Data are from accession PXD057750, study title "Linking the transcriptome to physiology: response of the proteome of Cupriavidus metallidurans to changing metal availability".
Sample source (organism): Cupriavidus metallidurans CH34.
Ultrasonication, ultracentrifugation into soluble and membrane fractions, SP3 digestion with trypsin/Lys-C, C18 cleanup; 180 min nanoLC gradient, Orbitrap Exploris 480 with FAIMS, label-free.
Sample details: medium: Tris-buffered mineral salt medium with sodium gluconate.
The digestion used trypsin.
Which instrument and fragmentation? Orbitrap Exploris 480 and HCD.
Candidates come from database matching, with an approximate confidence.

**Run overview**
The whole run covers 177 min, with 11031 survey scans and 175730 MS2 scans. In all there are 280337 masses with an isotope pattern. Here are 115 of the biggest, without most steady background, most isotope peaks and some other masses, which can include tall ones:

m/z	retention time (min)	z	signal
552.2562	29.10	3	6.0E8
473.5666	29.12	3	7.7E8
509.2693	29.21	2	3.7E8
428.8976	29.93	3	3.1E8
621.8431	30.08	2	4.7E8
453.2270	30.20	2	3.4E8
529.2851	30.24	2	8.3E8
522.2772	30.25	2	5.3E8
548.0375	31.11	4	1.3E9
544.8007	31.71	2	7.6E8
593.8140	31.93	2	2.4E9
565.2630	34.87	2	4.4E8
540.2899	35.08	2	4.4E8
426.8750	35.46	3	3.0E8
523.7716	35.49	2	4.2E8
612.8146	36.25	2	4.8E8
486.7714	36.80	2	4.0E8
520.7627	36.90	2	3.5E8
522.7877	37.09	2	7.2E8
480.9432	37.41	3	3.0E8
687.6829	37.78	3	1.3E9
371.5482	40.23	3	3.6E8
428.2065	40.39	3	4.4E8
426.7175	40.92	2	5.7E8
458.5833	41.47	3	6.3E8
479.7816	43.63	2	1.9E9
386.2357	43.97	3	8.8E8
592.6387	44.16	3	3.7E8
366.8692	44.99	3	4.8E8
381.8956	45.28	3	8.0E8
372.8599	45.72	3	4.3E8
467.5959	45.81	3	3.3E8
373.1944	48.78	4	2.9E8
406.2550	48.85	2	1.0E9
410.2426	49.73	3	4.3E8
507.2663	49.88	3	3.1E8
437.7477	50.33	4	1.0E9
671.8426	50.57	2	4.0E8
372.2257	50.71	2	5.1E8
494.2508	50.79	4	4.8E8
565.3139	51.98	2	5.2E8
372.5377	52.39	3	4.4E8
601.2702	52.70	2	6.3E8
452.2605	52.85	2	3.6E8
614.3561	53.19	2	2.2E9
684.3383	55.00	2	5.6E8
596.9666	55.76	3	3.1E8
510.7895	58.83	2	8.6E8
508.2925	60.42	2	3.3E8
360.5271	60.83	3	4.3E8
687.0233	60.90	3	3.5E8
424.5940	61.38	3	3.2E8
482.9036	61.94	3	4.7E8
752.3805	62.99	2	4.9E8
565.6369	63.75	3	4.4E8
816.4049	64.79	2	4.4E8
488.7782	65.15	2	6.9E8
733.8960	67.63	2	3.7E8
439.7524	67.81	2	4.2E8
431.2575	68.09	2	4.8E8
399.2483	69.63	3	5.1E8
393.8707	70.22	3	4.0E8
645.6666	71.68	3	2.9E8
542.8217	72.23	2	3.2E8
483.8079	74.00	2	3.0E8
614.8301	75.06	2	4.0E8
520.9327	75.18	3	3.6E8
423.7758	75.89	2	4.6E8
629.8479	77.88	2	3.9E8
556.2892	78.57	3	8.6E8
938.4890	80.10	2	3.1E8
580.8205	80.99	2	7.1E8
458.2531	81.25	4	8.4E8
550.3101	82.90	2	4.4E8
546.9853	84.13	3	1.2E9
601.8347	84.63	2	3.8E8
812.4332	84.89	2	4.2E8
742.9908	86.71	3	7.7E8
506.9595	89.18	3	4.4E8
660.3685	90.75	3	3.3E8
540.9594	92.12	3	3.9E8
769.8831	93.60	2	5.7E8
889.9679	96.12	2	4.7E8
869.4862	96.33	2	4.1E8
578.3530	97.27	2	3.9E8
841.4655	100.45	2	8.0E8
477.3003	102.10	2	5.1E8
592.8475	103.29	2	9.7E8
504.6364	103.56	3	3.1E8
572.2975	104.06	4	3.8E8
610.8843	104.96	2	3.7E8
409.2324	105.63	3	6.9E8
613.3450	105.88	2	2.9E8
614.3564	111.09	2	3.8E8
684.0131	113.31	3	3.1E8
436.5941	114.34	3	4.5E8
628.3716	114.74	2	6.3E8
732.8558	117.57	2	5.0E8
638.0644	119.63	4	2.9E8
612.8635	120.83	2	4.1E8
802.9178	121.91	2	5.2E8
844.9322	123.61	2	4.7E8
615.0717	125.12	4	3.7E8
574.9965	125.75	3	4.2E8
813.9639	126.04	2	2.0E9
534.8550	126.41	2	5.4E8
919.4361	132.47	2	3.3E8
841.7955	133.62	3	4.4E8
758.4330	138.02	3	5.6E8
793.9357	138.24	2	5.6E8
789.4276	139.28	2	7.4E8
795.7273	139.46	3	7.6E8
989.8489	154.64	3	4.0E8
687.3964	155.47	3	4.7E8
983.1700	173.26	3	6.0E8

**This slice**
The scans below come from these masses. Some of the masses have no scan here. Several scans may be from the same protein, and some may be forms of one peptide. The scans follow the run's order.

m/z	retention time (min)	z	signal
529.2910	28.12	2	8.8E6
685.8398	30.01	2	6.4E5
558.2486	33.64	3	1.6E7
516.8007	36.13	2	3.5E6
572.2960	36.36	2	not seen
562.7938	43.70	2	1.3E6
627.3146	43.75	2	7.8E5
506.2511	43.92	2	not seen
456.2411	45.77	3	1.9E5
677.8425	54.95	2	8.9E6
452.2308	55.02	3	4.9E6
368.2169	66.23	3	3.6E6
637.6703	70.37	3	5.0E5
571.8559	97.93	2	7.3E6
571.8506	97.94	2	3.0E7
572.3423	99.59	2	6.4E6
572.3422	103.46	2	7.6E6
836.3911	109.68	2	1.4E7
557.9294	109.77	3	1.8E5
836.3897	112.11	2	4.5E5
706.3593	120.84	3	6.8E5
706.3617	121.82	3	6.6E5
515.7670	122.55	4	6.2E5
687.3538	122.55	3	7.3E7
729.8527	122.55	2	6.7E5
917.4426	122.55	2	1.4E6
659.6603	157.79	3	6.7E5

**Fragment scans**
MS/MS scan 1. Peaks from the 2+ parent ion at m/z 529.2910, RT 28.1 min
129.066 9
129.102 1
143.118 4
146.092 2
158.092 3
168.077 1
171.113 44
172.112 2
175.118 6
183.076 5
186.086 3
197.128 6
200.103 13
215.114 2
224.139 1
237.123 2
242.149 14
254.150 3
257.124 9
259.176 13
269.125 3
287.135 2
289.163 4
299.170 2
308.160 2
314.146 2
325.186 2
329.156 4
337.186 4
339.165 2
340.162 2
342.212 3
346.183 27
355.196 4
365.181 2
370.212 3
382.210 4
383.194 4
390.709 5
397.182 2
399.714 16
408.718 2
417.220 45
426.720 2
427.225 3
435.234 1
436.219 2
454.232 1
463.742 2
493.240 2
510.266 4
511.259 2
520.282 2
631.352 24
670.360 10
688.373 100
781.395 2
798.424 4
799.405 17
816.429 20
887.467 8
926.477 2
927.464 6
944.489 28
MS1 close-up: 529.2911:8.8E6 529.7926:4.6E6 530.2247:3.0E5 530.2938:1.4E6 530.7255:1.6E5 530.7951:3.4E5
Fragment ions: {"175.118": "y1 +R", "289.163": "y3 +GG", "346.183": "y4 +G", "417.220": "y5 +A", "631.352": "y7 +TI", "688.373": "y8 +G", "816.429": "y9 +Q", "408.718": "y9(2+)", "887.467": "y10 +A", "944.489": "y11 +G", "171.113": "b2 +LG", "242.149": "b3 +A", "370.212": "b4 +Q", "427.225": "b5 +G", "158.092": "y1-NH3", "215.114": "y2-NH3", "329.156": "y4-NH3", "670.360": "y8-H2O", "798.424": "y9-H2O", "799.405": "y9-NH3", "399.714": "y9-H2O(2+)", "435.234": "y10-H2O(2+)", "926.477": "y11-H2O", "927.464": "y11-NH3", "463.742": "y11-H2O(2+)", "224.139": "b3-H2O", "510.266": "b6-H2O", "143.118": "a2", "342.212": "a4", "520.282": "p-H2O(2+)", "129.066": "int. GA", "186.086": "int. QG", "200.103": "int. AQ", "257.124": "int. GAQ", "269.125": "int. QGT-H2O", "287.135": "int. QGT", "299.170": "int. IAGG", "314.146": "int. GAQG"}
Sequences that fit: {"LGAQGTIAGGGR": "99%"}

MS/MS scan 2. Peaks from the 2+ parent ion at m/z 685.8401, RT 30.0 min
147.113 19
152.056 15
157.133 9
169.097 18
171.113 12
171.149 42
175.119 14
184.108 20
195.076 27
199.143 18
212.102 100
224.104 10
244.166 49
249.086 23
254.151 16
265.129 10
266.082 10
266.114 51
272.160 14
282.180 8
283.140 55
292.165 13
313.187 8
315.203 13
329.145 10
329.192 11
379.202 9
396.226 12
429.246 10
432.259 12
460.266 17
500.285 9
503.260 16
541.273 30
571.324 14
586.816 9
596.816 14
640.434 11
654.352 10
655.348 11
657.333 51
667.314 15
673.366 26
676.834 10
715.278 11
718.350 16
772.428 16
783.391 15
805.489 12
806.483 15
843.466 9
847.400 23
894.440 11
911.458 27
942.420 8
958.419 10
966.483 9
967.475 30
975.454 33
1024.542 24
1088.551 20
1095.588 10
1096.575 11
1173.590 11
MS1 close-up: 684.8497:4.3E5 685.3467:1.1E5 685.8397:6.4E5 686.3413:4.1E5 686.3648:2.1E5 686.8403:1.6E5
Fragment ions: {"147.113": "y1 +K", "244.166": "y2 +P", "315.203": "y3 +A", "429.246": "y4 +N", "500.285": "y5 +A", "571.324": "y6 +A", "718.350": "y7 +M(ox)", "847.400": "y8 +E", "975.454": "y9 +Q", "1088.551": "y10 +L", "212.102": "b2 +NP", "283.140": "b3 +A", "396.226": "b4 +L", "942.420": "b9", "654.352": "y7-CH4SO", "911.458": "y9-CH4SO", "958.419": "y9-NH3", "1024.542": "y10-CH4SO", "195.076": "b2-NH3", "265.129": "b3-H2O", "266.114": "b3-NH3", "379.202": "b4-NH3", "184.108": "a2", "676.834": "p-H2O(2+)", "169.097": "int. PA", "282.180": "int. PAL", "313.187": "int. ALQ"}
Sequences that fit: {"NPALQEM(ox)AANAPK": "99%"}

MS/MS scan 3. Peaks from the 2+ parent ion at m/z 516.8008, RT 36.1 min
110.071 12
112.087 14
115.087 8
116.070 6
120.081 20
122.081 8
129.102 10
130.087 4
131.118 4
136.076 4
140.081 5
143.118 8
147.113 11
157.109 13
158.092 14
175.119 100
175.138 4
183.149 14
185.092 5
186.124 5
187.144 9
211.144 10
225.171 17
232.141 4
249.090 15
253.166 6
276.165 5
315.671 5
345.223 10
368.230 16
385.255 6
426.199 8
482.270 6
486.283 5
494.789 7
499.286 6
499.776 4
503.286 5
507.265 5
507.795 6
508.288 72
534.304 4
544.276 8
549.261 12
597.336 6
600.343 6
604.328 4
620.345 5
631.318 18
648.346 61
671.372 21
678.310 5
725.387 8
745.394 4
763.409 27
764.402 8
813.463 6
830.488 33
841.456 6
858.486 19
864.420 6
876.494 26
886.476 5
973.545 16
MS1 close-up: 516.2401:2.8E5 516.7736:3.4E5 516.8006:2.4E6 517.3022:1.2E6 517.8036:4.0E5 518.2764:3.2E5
Fragment ions: {"175.119": "y1 +R", "385.255": "y3 +PL", "600.343": "y5 +TN", "763.409": "y6 +Y", "876.494": "y7 +L", "534.304": "b4", "648.346": "b5 +N", "745.394": "b6 +P", "858.486": "b7 +L", "157.109": "y1-H2O", "158.092": "y1-NH3", "368.230": "y3-NH3", "482.270": "y4-NH3", "253.166": "b2-NH3", "631.318": "b5-NH3", "315.671": "b5-H2O(2+)", "841.456": "b7-NH3", "830.488": "a7", "507.795": "p-H2O(2+)", "508.288": "p-NH3(2+)", "183.149": "int. PL-CO", "211.144": "int. PL", "112.087": "R-NH3 immonium", "136.076": "Y immonium"}
Sequences that fit: {"RLYTNPLR": "99%"}

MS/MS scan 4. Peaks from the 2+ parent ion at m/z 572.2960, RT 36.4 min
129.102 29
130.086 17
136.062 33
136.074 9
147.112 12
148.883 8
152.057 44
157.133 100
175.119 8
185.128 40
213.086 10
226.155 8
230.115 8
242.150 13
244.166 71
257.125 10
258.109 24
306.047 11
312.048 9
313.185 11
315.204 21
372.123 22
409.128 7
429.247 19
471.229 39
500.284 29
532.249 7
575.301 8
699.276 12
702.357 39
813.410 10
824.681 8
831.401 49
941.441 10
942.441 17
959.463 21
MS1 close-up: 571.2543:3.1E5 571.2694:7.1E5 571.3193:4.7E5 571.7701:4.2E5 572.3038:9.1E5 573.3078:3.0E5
Relative to scan 2, the neutral mass is about 227.09 Da lighter. Recurring here: that scan's y1, y2, y3, y4 and y5.
Fragment ions: {"147.112": "y1 +K", "244.166": "y2 +P", "315.204": "y3 +A", "429.247": "y4 +N", "500.284": "y5 +A", "702.357": "y7 +MA", "831.401": "y8 +E", "959.463": "y9 +Q", "185.128": "b2 +AL", "313.185": "b3 +Q", "129.102": "y1-H2O", "130.086": "y1-NH3", "226.155": "y2-H2O", "941.441": "y9-H2O", "942.441": "y9-NH3", "471.229": "y9-H2O(2+)", "157.133": "a2", "230.115": "int. QE-CO", "242.150": "int. LQ", "257.125": "int. AAN", "258.109": "int. QE"}
Sequences that fit: {"ALQEMAANAPK": "99%"}

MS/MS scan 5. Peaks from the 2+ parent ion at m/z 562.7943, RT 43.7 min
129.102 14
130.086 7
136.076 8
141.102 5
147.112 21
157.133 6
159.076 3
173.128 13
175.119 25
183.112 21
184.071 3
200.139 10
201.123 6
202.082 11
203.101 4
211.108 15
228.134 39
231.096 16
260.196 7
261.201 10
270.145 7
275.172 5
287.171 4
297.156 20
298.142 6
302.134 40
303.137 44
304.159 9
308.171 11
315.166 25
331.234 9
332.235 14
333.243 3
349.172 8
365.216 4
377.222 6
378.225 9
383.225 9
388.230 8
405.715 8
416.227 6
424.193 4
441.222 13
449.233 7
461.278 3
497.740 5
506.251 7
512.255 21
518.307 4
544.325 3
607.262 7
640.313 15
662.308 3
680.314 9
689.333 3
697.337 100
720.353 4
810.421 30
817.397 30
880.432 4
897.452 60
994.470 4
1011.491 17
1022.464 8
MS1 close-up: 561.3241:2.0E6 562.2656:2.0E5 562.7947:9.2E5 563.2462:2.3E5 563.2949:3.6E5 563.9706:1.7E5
Fragment ions: {"175.119": "y1 +R", "304.159": "y2 +E", "441.222": "y3 +H", "512.255": "y4 +A", "640.313": "y5 +Q", "697.337": "y6 +G", "349.172": "y6(2+)", "810.421": "y7 +L", "405.715": "y7(2+)", "897.452": "y8 +S", "449.233": "y8(2+)", "1011.491": "y9 +N", "506.251": "y9(2+)", "228.134": "b2 +LN", "315.166": "b3 +S", "424.193": "y3-NH3", "680.314": "y6-NH3", "880.432": "y8-NH3", "994.470": "y9-NH3", "497.740": "y9-NH3(2+)", "211.108": "b2-NH3", "297.156": "b3-H2O", "298.142": "b3-NH3", "200.139": "a2", "287.171": "a3", "173.128": "int. SL-CO", "183.112": "int. SL-H2O", "184.071": "int. NS-H2O", "201.123": "int. SL", "202.082": "int. NS"}
Sequences that fit: {"LNSLGQAHER": "99%"}

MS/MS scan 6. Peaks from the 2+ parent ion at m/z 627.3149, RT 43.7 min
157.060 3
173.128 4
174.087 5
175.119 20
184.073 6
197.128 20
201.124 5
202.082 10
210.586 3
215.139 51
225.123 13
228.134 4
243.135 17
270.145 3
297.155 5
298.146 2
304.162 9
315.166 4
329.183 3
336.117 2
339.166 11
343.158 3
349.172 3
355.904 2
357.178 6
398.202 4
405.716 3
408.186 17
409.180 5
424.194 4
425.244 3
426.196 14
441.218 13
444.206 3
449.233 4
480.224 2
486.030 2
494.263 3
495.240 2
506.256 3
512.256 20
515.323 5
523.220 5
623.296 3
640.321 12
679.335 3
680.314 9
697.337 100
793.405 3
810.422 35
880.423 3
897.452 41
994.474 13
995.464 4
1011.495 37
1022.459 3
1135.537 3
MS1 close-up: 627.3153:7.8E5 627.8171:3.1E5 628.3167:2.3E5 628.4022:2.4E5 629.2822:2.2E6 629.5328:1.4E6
Compared with scan 5, the neutral mass is about 129.04 Da heavier. Recurring here: that scan's y6, y6(2+), y7, y7(2+), y8, y8(2+), y9 and y9(2+). Moved by the same mass: that scan's b2 to 357.178 (b3 here), b3 to 444.206 (b4 here).
Fragment ions: {"175.119": "y1 +R", "304.162": "y2 +E", "441.218": "y3 +H", "512.256": "y4 +A", "640.321": "y5 +Q", "697.337": "y6 +G", "349.172": "y6(2+)", "810.422": "y7 +L", "405.716": "y7(2+)", "897.452": "y8 +S", "449.233": "y8(2+)", "1011.495": "y9 +N", "506.256": "y9(2+)", "243.135": "b2 +EL", "357.178": "b3 +N", "444.206": "b4 +S", "424.194": "y3-NH3", "623.296": "y5-NH3", "679.335": "y6-H2O", "680.314": "y6-NH3", "793.405": "y7-NH3", "880.423": "y8-NH3", "994.474": "y9-NH3", "225.123": "b2-H2O", "339.166": "b3-H2O", "426.196": "b4-H2O", "215.139": "a2", "329.183": "a3", "173.128": "int. SL-CO", "174.087": "int. NS-CO", "184.073": "int. NS-H2O", "201.124": "int. SL", "202.082": "int. NS", "228.134": "int. LN", "297.155": "int. LNS-H2O", "315.166": "int. LNS"}
Sequences that fit: {"ELNSLGQAHER": "99%"}

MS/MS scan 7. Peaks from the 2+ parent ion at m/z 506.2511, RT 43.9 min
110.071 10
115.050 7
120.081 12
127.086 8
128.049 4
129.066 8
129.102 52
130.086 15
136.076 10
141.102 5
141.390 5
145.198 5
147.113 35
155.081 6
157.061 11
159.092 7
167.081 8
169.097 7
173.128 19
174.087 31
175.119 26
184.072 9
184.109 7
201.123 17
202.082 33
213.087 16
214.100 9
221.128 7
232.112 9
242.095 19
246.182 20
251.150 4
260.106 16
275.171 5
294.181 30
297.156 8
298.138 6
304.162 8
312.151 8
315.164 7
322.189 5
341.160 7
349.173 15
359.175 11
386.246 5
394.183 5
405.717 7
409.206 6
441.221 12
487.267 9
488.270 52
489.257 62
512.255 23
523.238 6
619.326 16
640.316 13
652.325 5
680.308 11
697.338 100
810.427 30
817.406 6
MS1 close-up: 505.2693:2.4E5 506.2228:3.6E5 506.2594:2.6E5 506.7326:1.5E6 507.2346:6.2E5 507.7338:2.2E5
Relative to scan 5, this peptide measures about 113.09 Da lighter. The peaks in common include that scan's y2, y3, y4, y5, y6, y6(2+), y7 and y7(2+). Moved by the same mass: that scan's b3 to 202.082 (b2 here).
Fragment ions: {"175.119": "y1 +R", "304.162": "y2 +E", "441.221": "y3 +H", "512.255": "y4 +A", "640.316": "y5 +Q", "697.338": "y6 +G", "349.173": "y6(2+)", "810.427": "y7 +L", "405.717": "y7(2+)", "202.082": "b2 +NS", "315.164": "b3 +L", "312.151": "y5-NH3(2+)", "680.308": "y6-NH3", "184.072": "b2-H2O", "297.156": "b3-H2O", "298.138": "b3-NH3", "174.087": "a2", "394.183": "int. GQAH", "110.071": "H immonium"}
Sequences that fit: {"NSLGQAHER": "99%"}

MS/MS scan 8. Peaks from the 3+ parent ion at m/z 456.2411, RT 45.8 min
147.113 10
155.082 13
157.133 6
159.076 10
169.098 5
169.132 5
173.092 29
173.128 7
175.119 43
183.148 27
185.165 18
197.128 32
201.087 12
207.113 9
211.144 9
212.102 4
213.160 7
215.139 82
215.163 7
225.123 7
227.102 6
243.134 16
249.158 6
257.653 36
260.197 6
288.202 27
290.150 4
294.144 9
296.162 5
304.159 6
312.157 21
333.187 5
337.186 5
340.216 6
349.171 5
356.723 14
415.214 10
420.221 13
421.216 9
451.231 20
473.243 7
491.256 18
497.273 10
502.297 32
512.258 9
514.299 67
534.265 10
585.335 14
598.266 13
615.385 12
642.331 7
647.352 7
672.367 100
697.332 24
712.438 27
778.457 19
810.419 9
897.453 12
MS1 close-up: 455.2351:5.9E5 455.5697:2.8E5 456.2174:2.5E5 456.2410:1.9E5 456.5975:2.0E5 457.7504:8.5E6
Relative to scan 6, the neutral mass is about 113.09 Da heavier. Shared peaks include scan 6's y1, y2, y4, y6, y6(2+), y7 and y8.
Fragment ions: {"175.119": "y1 +R", "304.159": "y2 +E", "512.258": "y4 +AH", "697.332": "y6 +GQ", "349.171": "y6(2+)", "810.419": "y7 +L", "897.453": "y8 +S", "243.134": "b2 +LE", "225.123": "b2-H2O", "215.139": "a2"}
Sequences that fit: {"LELNSLGQAHER": "99%"}

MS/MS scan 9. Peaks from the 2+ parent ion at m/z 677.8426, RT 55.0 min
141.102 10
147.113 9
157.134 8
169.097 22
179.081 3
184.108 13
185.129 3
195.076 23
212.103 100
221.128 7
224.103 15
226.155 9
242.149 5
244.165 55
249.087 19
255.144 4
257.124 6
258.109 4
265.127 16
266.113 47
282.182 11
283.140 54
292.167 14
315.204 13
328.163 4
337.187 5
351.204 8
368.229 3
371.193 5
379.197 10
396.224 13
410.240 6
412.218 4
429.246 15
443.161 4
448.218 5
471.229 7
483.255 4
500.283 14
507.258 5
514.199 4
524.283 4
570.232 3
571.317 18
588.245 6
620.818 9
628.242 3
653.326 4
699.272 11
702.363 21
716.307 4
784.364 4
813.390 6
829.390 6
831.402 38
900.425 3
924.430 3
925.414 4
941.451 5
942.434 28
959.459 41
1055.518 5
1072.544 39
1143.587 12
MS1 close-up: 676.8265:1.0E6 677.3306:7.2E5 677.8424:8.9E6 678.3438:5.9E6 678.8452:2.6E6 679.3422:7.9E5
Relative to scan 2, this peptide measures about 16.00 Da lighter. Recurring here: scan 2's b3, b4, y1, y2, y3, y4, y5 and y6. Moved by the same mass: that scan's y7 to 702.363, y8 to 831.402, y9 to 959.459, y10 to 1072.544.
Fragment ions: {"147.113": "y1 +K", "244.165": "y2 +P", "315.204": "y3 +A", "429.246": "y4 +N", "500.283": "y5 +A", "571.317": "y6 +A", "702.363": "y7 +M", "831.402": "y8 +E", "959.459": "y9 +Q", "1072.544": "y10 +L", "1143.587": "y11 +A", "620.818": "y12(2+) +P", "212.103": "b2 +NP", "283.140": "b3 +A", "396.224": "b4 +L", "524.283": "b5 +Q", "653.326": "b6 +E", "784.364": "b7 +M", "226.155": "y2-H2O", "412.218": "y4-NH3", "483.255": "y5-NH3", "813.390": "y8-H2O", "941.451": "y9-H2O", "942.434": "y9-NH3", "471.229": "y9-H2O(2+)", "1055.518": "y10-NH3", "195.076": "b2-NH3", "265.127": "b3-H2O", "266.113": "b3-NH3", "379.197": "b4-NH3", "507.258": "b5-NH3", "184.108": "a2", "255.144": "a3", "368.229": "a4", "141.102": "int. PA-CO", "157.134": "int. AL-CO", "169.097": "int. PA", "185.129": "int. AL", "242.149": "int. LQ", "257.124": "int. AAN", "258.109": "int. QE", "282.182": "int. PAL", "328.163": "int. AANA", "371.193": "int. LQE", "410.240": "int. PALQ"}
Sequences that fit: {"NPALQEMAANAPK": "99%"}

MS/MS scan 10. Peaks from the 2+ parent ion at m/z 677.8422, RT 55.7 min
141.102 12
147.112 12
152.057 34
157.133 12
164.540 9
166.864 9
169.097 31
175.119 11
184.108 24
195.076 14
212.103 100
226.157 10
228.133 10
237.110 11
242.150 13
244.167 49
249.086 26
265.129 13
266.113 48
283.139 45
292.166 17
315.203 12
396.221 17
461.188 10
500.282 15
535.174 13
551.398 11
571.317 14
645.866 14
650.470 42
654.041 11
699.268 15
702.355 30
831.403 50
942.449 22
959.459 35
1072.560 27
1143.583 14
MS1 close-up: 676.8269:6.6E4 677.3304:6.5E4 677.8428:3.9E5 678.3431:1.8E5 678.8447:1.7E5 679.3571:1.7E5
Same precursor as scan 9. Recurring here: that scan's y3, y5, y6, y7, y8, y9, y10 and y11.
Fragment ions: {"147.112": "y1 +K", "244.167": "y2 +P", "315.203": "y3 +A", "500.282": "y5 +AN", "571.317": "y6 +A", "702.355": "y7 +M", "831.403": "y8 +E", "959.459": "y9 +Q", "1072.560": "y10 +L", "1143.583": "y11 +A", "212.103": "b2 +NP", "283.139": "b3 +A", "396.221": "b4 +L", "226.157": "y2-H2O", "942.449": "y9-NH3", "195.076": "b2-NH3", "265.129": "b3-H2O", "266.113": "b3-NH3", "184.108": "a2", "141.102": "int. PA-CO", "169.097": "int. PA", "242.150": "int. LQ"}
Sequences that fit: {"NPALQEMAANAPK": "99%"}

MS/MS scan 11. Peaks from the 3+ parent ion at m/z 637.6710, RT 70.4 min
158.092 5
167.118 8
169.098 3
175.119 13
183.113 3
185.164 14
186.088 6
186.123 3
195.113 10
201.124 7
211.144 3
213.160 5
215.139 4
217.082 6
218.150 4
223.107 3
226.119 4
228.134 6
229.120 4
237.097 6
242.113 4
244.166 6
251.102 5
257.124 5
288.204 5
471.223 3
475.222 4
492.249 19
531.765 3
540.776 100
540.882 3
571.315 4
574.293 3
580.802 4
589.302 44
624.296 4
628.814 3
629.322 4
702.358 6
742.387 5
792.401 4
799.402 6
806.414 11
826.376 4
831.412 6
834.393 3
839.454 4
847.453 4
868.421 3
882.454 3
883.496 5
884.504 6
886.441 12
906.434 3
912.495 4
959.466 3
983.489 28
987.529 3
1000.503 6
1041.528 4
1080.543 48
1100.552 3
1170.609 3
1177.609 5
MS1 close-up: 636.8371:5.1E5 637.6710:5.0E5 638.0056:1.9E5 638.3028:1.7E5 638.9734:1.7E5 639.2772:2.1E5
Against scan 9, the neutral mass is about 556.32 Da heavier. Recurring here: scan 9's y2, y6, y7, y8 and y9. Moved by the same mass: that scan's b3 to 839.454 (b8 here).
Fragment ions: {"244.166": "y2 +PK", "571.315": "y6", "702.358": "y7 +M", "831.412": "y8 +E", "959.466": "y9 +Q", "792.401": "y15(2+)", "213.160": "b2 +VL", "839.454": "b8", "471.223": "y9-H2O(2+)", "185.164": "a2"}
Sequences that fit: {"VLDTKNPALQEMAANAPK": "90%"}

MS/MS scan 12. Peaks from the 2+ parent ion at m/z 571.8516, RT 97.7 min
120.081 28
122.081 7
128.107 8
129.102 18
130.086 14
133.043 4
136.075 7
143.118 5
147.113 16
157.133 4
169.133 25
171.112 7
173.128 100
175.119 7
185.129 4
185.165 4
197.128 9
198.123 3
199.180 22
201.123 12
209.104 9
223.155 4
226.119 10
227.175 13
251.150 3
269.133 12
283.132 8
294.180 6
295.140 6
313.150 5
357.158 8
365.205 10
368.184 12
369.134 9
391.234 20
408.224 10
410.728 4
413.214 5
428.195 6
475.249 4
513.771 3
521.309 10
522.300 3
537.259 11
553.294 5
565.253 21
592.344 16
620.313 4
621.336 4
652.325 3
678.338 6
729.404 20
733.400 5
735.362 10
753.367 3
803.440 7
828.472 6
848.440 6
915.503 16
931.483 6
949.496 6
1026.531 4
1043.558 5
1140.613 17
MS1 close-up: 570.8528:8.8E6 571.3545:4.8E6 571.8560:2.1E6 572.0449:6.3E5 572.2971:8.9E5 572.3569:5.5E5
Fragment ions: {"147.113": "y1 +K", "294.180": "y2 +F", "391.234": "y3 +P", "803.440": "y7", "227.175": "b2 +IL", "129.102": "y1-H2O", "130.086": "y1-NH3", "199.180": "a2", "120.081": "F immonium"}
Sequences that fit: {"ILLANNIPFK": "99%"}

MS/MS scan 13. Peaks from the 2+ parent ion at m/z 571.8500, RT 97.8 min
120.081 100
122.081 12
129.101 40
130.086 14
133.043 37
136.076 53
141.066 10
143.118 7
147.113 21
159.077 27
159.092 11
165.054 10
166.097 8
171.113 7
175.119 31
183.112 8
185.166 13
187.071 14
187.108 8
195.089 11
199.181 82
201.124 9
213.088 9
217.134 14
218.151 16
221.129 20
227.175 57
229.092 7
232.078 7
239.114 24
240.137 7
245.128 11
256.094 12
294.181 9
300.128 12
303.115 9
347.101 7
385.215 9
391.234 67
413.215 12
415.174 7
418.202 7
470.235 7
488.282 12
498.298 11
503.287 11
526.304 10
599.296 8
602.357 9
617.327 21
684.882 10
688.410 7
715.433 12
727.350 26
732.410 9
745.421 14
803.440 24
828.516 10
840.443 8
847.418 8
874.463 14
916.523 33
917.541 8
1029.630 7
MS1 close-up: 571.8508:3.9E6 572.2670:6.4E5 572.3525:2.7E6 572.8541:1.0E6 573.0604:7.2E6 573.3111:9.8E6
Same precursor as scan 12 and at about the same time. The peaks in common include scan 12's b2, y1, y2, y3 and y7.
Fragment ions: {"147.113": "y1 +K", "294.181": "y2 +F", "391.234": "y3 +P", "732.410": "y6 +NNI", "803.440": "y7 +A", "916.523": "y8 +L", "227.175": "b2 +IL", "129.101": "y1-H2O", "130.086": "y1-NH3", "199.181": "a2", "300.128": "int. ANN", "413.215": "int. LANN", "120.081": "F immonium"}
Sequences that fit: {"ILLANNIPFK": "99%"}

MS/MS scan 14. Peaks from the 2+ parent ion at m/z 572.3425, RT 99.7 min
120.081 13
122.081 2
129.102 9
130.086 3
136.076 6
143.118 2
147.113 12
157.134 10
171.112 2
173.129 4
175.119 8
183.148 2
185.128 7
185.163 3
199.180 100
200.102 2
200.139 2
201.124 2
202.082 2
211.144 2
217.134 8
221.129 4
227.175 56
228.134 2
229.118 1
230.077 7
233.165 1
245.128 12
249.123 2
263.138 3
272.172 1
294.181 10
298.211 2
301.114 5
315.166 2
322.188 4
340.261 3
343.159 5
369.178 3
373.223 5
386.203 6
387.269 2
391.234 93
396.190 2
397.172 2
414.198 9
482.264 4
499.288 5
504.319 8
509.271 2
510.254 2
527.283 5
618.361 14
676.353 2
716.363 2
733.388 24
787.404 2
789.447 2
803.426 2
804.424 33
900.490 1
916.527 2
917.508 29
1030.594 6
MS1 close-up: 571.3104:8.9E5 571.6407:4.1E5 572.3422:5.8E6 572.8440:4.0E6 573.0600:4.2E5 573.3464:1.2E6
Against scan 12, the neutral mass is about 0.98 Da heavier. Recurring here: scan 12's b2, y1, y2 and y3. Shifted by that mass: scan 12's y7 to 804.424.
Fragment ions: {"147.113": "y1 +K", "294.181": "y2 +F", "391.234": "y3 +P", "504.319": "y4 +I", "618.361": "y5 +N", "733.388": "y6 +N(deam)", "804.424": "y7 +A", "917.508": "y8 +L", "1030.594": "y9 +L", "227.175": "b2 +IL", "340.261": "b3 +L", "129.102": "y1-H2O", "130.086": "y1-NH3", "373.223": "y3-H2O", "716.363": "y6-NH3", "787.404": "y7-NH3", "900.490": "y8-NH3", "199.180": "a2", "157.134": "int. LA-CO", "183.148": "int. IP-CO", "185.128": "int. LA", "200.139": "int. NI-CO", "202.082": "int. N(deam)N-CO", "211.144": "int. IP", "217.134": "int. PF-CO", "228.134": "int. NI", "230.077": "int. N(deam)N", "245.128": "int. PF", "298.211": "int. LLA", "301.114": "int. AN(deam)N", "343.159": "int. N(deam)NI", "414.198": "int. LAN(deam)N", "120.081": "F immonium"}
Sequences that fit: {"ILLAN(deam)NIPFK": "95%"}

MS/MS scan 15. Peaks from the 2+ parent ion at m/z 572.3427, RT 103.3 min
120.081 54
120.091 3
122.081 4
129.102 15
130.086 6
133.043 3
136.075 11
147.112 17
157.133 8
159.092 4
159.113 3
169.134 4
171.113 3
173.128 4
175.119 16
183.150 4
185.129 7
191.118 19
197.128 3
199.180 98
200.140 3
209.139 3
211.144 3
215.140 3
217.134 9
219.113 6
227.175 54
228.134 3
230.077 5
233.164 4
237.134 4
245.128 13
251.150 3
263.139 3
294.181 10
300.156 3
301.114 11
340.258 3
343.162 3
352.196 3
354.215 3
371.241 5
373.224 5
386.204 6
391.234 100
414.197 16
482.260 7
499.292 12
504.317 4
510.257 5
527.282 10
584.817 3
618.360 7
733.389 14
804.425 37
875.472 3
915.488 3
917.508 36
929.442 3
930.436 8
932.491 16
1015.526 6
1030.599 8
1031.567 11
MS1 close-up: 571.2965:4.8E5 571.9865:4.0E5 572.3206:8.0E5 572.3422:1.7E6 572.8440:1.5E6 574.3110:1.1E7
Same precursor as scan 14, but 4 min later. Shared peaks include that scan's y2, y3, y4, y5, y6, y7, y8 and y9.
Fragment ions: {"147.112": "y1 +K", "294.181": "y2 +F", "391.234": "y3 +P", "504.317": "y4 +I", "618.360": "y5 +N", "733.389": "y6 +N(deam)", "804.425": "y7 +A", "917.508": "y8 +L", "1030.599": "y9 +L", "227.175": "b2 +IL", "340.258": "b3 +L", "129.102": "y1-H2O", "130.086": "y1-NH3", "373.224": "y3-H2O", "199.180": "a2", "157.133": "int. LA-CO", "183.150": "int. IP-CO", "185.129": "int. LA", "200.140": "int. NI-CO", "211.144": "int. IP", "217.134": "int. PF-CO", "228.134": "int. NI", "230.077": "int. N(deam)N", "245.128": "int. PF", "300.156": "int. LAN(deam)", "301.114": "int. AN(deam)N", "343.162": "int. N(deam)NI", "414.197": "int. LAN(deam)N", "120.081": "F immonium"}
Sequences that fit: {"ILLAN(deam)NIPFK": "98%"}

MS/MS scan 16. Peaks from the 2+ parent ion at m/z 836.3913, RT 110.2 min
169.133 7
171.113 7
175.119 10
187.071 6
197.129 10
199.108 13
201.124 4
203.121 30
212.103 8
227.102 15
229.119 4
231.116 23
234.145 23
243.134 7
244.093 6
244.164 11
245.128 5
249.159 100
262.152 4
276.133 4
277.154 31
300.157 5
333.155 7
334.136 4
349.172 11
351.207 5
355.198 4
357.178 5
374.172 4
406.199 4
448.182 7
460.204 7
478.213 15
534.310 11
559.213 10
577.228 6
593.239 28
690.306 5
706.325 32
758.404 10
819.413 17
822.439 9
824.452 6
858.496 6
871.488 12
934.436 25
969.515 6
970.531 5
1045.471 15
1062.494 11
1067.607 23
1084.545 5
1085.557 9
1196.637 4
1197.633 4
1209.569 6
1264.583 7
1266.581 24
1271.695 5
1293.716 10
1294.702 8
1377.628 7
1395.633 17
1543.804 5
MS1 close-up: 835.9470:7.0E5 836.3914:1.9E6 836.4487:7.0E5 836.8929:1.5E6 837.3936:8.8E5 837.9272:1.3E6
Fragment ions: {"234.145": "y2 +SK", "349.172": "y3 +D", "478.213": "y4 +E", "593.239": "y5 +D", "706.325": "y6 +L", "819.413": "y7 +I", "934.436": "y8 +D", "1062.494": "y9 +Q", "1209.569": "y10 +F", "1266.581": "y11 +G", "1395.633": "y12 +E", "277.154": "b2 +YL", "406.199": "b3 +E", "460.204": "y4-H2O", "1045.471": "y9-NH3", "1377.628": "y12-H2O", "249.159": "a2", "187.071": "int. EG", "201.124": "int. DI-CO", "229.119": "int. DI", "243.134": "int. LE", "244.093": "int. QD", "276.133": "int. FQ", "300.157": "int. LEG", "333.155": "int. GFQ", "357.178": "int. QDI", "448.182": "int. GFQD"}
Sequences that fit: {"YLEGFQDILDEDSK": "99%"}

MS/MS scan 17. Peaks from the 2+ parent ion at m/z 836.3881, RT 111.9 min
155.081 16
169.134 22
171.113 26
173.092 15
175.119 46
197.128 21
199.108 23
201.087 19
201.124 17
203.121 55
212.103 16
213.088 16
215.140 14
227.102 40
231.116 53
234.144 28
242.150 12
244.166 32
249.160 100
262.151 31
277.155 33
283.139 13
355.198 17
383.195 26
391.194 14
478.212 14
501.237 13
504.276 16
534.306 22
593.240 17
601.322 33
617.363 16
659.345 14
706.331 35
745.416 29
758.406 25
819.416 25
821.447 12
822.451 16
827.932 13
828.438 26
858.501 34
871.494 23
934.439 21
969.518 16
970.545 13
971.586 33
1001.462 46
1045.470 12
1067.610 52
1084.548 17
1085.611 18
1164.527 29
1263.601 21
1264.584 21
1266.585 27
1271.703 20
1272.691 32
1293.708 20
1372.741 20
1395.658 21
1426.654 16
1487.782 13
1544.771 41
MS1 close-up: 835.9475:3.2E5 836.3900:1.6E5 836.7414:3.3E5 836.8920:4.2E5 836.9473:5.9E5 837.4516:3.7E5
The same precursor as scan 16, but 2 min later. Recurring here: that scan's b2, y2, y4, y5, y6, y7, y8 and y11.
Fragment ions: {"234.144": "y2 +SK", "478.212": "y4 +ED", "593.240": "y5 +D", "706.331": "y6 +L", "819.416": "y7 +I", "934.439": "y8 +D", "1266.585": "y11 +GFQ", "277.155": "b2 +YL", "1045.470": "y9-NH3", "249.160": "a2"}
Sequences that fit: {"YLEGFQDILDEDSK": "99%"}

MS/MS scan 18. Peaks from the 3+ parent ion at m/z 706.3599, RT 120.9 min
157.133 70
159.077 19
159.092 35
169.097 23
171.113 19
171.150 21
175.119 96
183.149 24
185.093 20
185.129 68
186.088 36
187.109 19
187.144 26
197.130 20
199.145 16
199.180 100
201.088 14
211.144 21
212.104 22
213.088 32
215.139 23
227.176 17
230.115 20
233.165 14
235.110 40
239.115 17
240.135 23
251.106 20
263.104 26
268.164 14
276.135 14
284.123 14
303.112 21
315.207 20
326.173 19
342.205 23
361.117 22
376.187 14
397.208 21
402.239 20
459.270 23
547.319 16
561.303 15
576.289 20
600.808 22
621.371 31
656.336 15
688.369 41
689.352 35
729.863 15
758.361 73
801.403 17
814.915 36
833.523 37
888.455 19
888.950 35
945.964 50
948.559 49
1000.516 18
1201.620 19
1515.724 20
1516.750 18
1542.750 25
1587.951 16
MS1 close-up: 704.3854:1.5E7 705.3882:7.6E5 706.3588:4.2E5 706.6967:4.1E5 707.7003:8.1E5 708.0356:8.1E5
Fragment ions: {"175.119": "y1 +R", "402.239": "y3 +VQ", "459.270": "y4 +G", "600.808": "y10(2+)", "729.863": "y12(2+) +EE", "1515.724": "y13 +G", "758.361": "y13(2+)", "814.915": "y14(2+) +L", "888.455": "y15(2+) +F", "945.964": "y16(2+) +D", "227.176": "b2 +LI", "342.205": "b3 +D", "656.336": "y11-H2O(2+)", "199.180": "a2", "376.187": "int. IDF", "888.950": "y15(2+) iso1"}
Sequences that fit: {"LIDFLGEESLAH(cam)FEGVQR": "60%", "LIDFLGEESLAHFE(cam)GVQR": "10%"}
Localization is not certain.

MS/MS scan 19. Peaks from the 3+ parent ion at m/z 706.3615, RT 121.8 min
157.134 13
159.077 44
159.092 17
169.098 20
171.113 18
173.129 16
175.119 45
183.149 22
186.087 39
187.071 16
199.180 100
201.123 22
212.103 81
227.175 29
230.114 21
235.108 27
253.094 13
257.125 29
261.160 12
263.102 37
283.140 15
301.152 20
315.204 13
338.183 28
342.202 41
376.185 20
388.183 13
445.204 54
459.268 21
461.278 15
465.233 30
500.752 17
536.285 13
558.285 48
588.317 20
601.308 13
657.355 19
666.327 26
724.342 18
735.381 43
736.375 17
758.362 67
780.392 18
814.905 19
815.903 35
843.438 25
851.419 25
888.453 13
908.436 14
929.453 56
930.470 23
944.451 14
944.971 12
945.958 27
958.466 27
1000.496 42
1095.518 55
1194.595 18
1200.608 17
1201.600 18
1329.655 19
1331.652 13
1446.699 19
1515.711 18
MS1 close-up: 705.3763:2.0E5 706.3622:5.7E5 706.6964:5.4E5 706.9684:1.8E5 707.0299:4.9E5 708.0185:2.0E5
Fragment ions: {"175.119": "y1 +R", "459.268": "y4 +GVQ", "588.317": "y5 +E", "735.381": "y6 +F", "929.453": "y7 +H(cam)", "465.233": "y7(2+)", "1000.496": "y8 +A", "500.752": "y8(2+)", "1200.608": "y10 +SL", "1329.655": "y11 +E", "1515.711": "y13 +GE", "758.362": "y13(2+)", "814.905": "y14(2+) +L", "945.958": "y16(2+) +DF", "227.175": "b2 +LI", "342.202": "b3 +D", "199.180": "a2", "376.185": "int. IDF"}
Sequences that fit: {"LIDFLGEESLAH(cam)FEGVQR": "90%"}

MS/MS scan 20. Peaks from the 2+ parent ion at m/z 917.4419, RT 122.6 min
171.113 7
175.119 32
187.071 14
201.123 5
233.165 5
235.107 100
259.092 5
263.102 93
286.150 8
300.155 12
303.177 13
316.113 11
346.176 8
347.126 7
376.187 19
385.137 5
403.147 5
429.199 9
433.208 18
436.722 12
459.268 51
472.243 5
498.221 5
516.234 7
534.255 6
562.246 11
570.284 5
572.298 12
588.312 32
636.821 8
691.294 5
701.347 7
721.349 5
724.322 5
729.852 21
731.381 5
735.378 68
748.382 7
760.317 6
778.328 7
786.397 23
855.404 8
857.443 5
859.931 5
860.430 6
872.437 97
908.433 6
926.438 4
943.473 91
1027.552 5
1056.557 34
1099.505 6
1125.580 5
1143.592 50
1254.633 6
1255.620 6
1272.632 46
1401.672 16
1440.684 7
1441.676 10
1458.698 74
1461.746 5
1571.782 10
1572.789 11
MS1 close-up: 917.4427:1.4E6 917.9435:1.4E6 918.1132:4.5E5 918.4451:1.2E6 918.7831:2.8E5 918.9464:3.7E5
Against scan 19, the neutral mass is about 283.19 Da lighter. The peaks in common include scan 19's y1, y4, y5 and y6.
Fragment ions: {"175.119": "y1 +R", "303.177": "y2 +Q", "459.268": "y4 +GV", "588.312": "y5 +E", "735.378": "y6 +F", "872.437": "y7 +H", "943.473": "y8 +A", "472.243": "y8(2+)", "1056.557": "y9 +L", "1143.592": "y10 +S", "572.298": "y10(2+)", "1272.632": "y11 +E", "636.821": "y11(2+)", "1401.672": "y12 +E", "701.347": "y12(2+)", "1458.698": "y13 +G", "729.852": "y13(2+)", "1571.782": "y14 +L", "786.397": "y14(2+)", "859.931": "y15(2+) +F", "263.102": "b2 +DF", "376.187": "b3 +L", "433.208": "b4 +G", "562.246": "b5 +E", "691.294": "b6 +E", "778.328": "b7 +S", "1099.505": "b10 +LAH", "286.150": "y2-NH3", "855.404": "y7-NH3", "1125.580": "y10-H2O", "1254.633": "y11-H2O", "1440.684": "y13-H2O", "1441.676": "y13-NH3", "760.317": "b7-H2O", "235.107": "a2", "534.255": "a5", "908.433": "p-H2O(2+)", "171.113": "int. LG", "187.071": "int. GE", "201.123": "int. SL", "259.092": "int. EE", "300.155": "int. LGE", "316.113": "int. GEE", "403.147": "int. GEES", "429.199": "int. LGEE", "860.430": "y15(2+) iso1", "1572.789": "y14 iso1"}
Sequences that fit: {"DFLGEESLAHFEGVQR": "99%"}

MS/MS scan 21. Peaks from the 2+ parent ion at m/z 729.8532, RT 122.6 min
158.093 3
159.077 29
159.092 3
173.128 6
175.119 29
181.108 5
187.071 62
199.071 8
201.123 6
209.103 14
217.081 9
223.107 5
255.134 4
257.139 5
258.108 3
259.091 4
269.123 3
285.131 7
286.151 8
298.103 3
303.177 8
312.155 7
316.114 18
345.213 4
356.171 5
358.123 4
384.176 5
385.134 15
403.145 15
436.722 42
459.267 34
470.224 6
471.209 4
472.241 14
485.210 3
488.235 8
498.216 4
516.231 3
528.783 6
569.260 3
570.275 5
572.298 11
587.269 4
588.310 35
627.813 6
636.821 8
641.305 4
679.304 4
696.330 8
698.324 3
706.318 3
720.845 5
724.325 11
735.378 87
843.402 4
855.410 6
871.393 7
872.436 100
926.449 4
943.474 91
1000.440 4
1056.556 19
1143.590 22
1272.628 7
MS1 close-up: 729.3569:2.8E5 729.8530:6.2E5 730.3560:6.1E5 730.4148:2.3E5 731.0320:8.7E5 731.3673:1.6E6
Relative to scan 20, this peptide measures about 375.18 Da lighter. The two peak together, so the shorter may have broken off the longer in the ion source. The peaks in common include that scan's y7, y8, y8(2+), y9, y10, y10(2+), y11 and y11(2+). Moved by the same mass: scan 20's b5 to 187.071 (b2 here), b6 to 316.114 (b3 here), b7 to 403.145 (b4 here), b10 to 724.325 (b7 here).
Fragment ions: {"175.119": "y1 +R", "303.177": "y2 +Q", "459.267": "y4 +GV", "588.310": "y5 +E", "735.378": "y6 +F", "872.436": "y7 +H", "436.722": "y7(2+)", "943.474": "y8 +A", "472.241": "y8(2+)", "1056.556": "y9 +L", "528.783": "y9(2+)", "1143.590": "y10 +S", "572.298": "y10(2+)", "1272.628": "y11 +E", "636.821": "y11(2+)", "187.071": "b2 +GE", "316.114": "b3 +E", "403.145": "b4 +S", "516.231": "b5 +L", "587.269": "b6 +A", "724.325": "b7 +H", "871.393": "b8 +F", "1000.440": "b9 +E", "158.093": "y1-NH3", "286.151": "y2-NH3", "855.410": "y7-NH3", "926.449": "y8-NH3", "627.813": "y11-H2O(2+)", "298.103": "b3-H2O", "385.134": "b4-H2O", "498.216": "b5-H2O", "569.260": "b6-H2O", "706.318": "b7-H2O", "159.077": "a2", "488.235": "a5", "696.330": "a7", "843.402": "a8", "720.845": "p-H2O(2+)", "173.128": "int. SL-CO", "181.108": "int. AH-CO", "199.071": "int. ES-H2O", "201.123": "int. SL", "209.103": "int. AH", "217.081": "int. ES", "259.091": "int. EE", "356.171": "int. AHF"}
Sequences that fit: {"GEESLAHFEGVQR": "99%"}

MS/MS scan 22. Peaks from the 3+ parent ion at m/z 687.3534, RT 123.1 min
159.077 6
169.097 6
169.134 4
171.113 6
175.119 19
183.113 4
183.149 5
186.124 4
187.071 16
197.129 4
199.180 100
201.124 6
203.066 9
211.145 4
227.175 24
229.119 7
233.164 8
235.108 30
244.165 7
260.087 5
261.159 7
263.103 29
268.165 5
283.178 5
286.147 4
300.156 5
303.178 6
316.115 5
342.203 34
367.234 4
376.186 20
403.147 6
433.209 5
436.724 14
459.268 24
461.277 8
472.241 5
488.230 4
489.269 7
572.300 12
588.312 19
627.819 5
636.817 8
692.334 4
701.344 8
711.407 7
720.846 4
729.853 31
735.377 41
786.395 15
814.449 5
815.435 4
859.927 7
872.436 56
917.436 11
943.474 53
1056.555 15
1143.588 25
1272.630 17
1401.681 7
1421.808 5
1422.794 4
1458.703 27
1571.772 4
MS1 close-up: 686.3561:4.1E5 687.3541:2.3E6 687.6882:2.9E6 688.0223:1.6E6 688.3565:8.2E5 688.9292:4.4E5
Against scan 19, this peptide measures about 57.02 Da lighter. Recurring here: that scan's b2, b3, y1, y4, y5 and y6. Shifted by that mass, divided by the ion's charge: that scan's y7 to 872.436, y7(2+) to 436.724, y8 to 943.474, y8(2+) to 472.241, y10 to 1143.588.
Fragment ions: {"175.119": "y1 +R", "303.178": "y2 +Q", "459.268": "y4 +GV", "588.312": "y5 +E", "735.377": "y6 +F", "872.436": "y7 +H", "436.724": "y7(2+)", "943.474": "y8 +A", "472.241": "y8(2+)", "1056.555": "y9 +L", "1143.588": "y10 +S", "572.300": "y10(2+)", "1272.630": "y11 +E", "636.817": "y11(2+)", "1401.681": "y12 +E", "701.344": "y12(2+)", "1458.703": "y13 +G", "729.853": "y13(2+)", "1571.772": "y14 +L", "786.395": "y14(2+)", "859.927": "y15(2+) +F", "917.436": "y16(2+) +D", "227.175": "b2 +LI", "342.203": "b3 +D", "489.269": "b4 +F", "286.147": "y2-NH3", "627.819": "y11-H2O(2+)", "692.334": "y12-H2O(2+)", "720.846": "y13-H2O(2+)", "199.180": "a2", "461.277": "a4", "159.077": "int. GE-CO", "171.113": "int. LG", "183.113": "int. SL-H2O", "187.071": "int. GE", "201.124": "int. SL", "229.119": "int. ID", "233.164": "int. FL-CO", "235.108": "int. DF-CO", "261.159": "int. FL", "263.103": "int. DF", "300.156": "int. LGE", "316.115": "int. GEE", "376.186": "int. IDF", "403.147": "int. GEES", "433.209": "int. DFLG"}
Sequences that fit: {"LIDFLGEESLAHFEGVQR": "99%"}

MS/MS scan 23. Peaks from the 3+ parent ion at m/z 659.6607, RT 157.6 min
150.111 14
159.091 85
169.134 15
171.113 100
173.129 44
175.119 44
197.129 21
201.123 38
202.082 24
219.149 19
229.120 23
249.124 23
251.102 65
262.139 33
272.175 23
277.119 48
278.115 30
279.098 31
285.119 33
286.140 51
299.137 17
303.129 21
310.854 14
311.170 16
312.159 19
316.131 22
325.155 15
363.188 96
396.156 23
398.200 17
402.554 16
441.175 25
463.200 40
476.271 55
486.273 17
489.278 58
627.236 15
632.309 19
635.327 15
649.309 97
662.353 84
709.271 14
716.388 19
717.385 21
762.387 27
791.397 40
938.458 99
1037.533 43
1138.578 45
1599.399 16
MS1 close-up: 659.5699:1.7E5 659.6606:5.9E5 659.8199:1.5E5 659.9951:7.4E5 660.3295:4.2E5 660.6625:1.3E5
Fragment ions: {"262.139": "y2 +DK", "363.188": "y3 +T", "476.271": "y4 +I", "662.353": "y5 +W", "791.397": "y6 +E", "938.458": "y7 +F", "1037.533": "y8 +V", "1138.578": "y9 +T", "171.113": "b2 +GL", "286.140": "b3 +D", "173.129": "int. TV-CO", "201.123": "int. TV", "229.120": "int. LD", "249.124": "int. FE-CO", "251.102": "int. DY-CO", "277.119": "int. FE", "278.115": "int. YN", "279.098": "int. DY", "316.131": "int. EW", "441.175": "int. YYN", "463.200": "int. FEW", "159.091": "W immonium"}
Sequences that fit: {"GLDYYNLTVFEWITDK": "99%"}

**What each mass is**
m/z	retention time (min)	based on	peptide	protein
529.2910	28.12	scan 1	LGAQGTIAGGGR	hisS
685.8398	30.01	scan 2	NPALQEM(ox)AANAPK	hisS
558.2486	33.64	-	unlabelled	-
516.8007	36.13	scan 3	RLYTNPLR	hisS
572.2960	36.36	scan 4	ALQEMAANAPK	hisS
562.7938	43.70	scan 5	LNSLGQAHER	hisS
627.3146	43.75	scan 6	ELNSLGQAHER	hisS
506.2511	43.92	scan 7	NSLGQAHER	hisS
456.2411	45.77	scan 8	LELNSLGQAHER	hisS
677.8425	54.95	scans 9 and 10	NPALQEMAANAPK	hisS
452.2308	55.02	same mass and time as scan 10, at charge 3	NPALQEMAANAPK	hisS
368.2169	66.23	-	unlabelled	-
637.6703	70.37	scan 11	VLDTKNPALQEMAANAPK	hisS
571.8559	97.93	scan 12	ILLANNIPFK	hisS
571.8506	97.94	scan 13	ILLANNIPFK	hisS
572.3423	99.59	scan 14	ILLAN(deam)NIPFK	hisS
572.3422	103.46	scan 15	ILLAN(deam)NIPFK	hisS
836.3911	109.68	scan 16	YLEGFQDILDEDSK	hisS
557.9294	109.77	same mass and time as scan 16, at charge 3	YLEGFQDILDEDSK	hisS
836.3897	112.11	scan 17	YLEGFQDILDEDSK	hisS
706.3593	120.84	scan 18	LIDFLGEESLAH(cam)FEGVQR (uncertain)	hisS, if the peptide is right
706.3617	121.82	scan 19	LIDFLGEESLAH(cam)FEGVQR	hisS
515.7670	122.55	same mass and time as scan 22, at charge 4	LIDFLGEESLAHFEGVQR	hisS
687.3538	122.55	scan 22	LIDFLGEESLAHFEGVQR	hisS
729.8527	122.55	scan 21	GEESLAHFEGVQR	hisS
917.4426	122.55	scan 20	DFLGEESLAHFEGVQR	hisS
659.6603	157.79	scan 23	GLDYYNLTVFEWITDK	hisS

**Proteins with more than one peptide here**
- Scans 1, 2, 3, 4, 5, 6, 7, 8, 9, 10, 11, 12, 13, 14, 15, 16, 17, 19, 20, 21, 22 and 23: 15 peptides of Histidine--tRNA ligase (hisS, Q1LLJ2). These scans cover residues 170-181, 191-204, 206-259 and 267-294 of its 447 residues. Scan 18 may belong here too.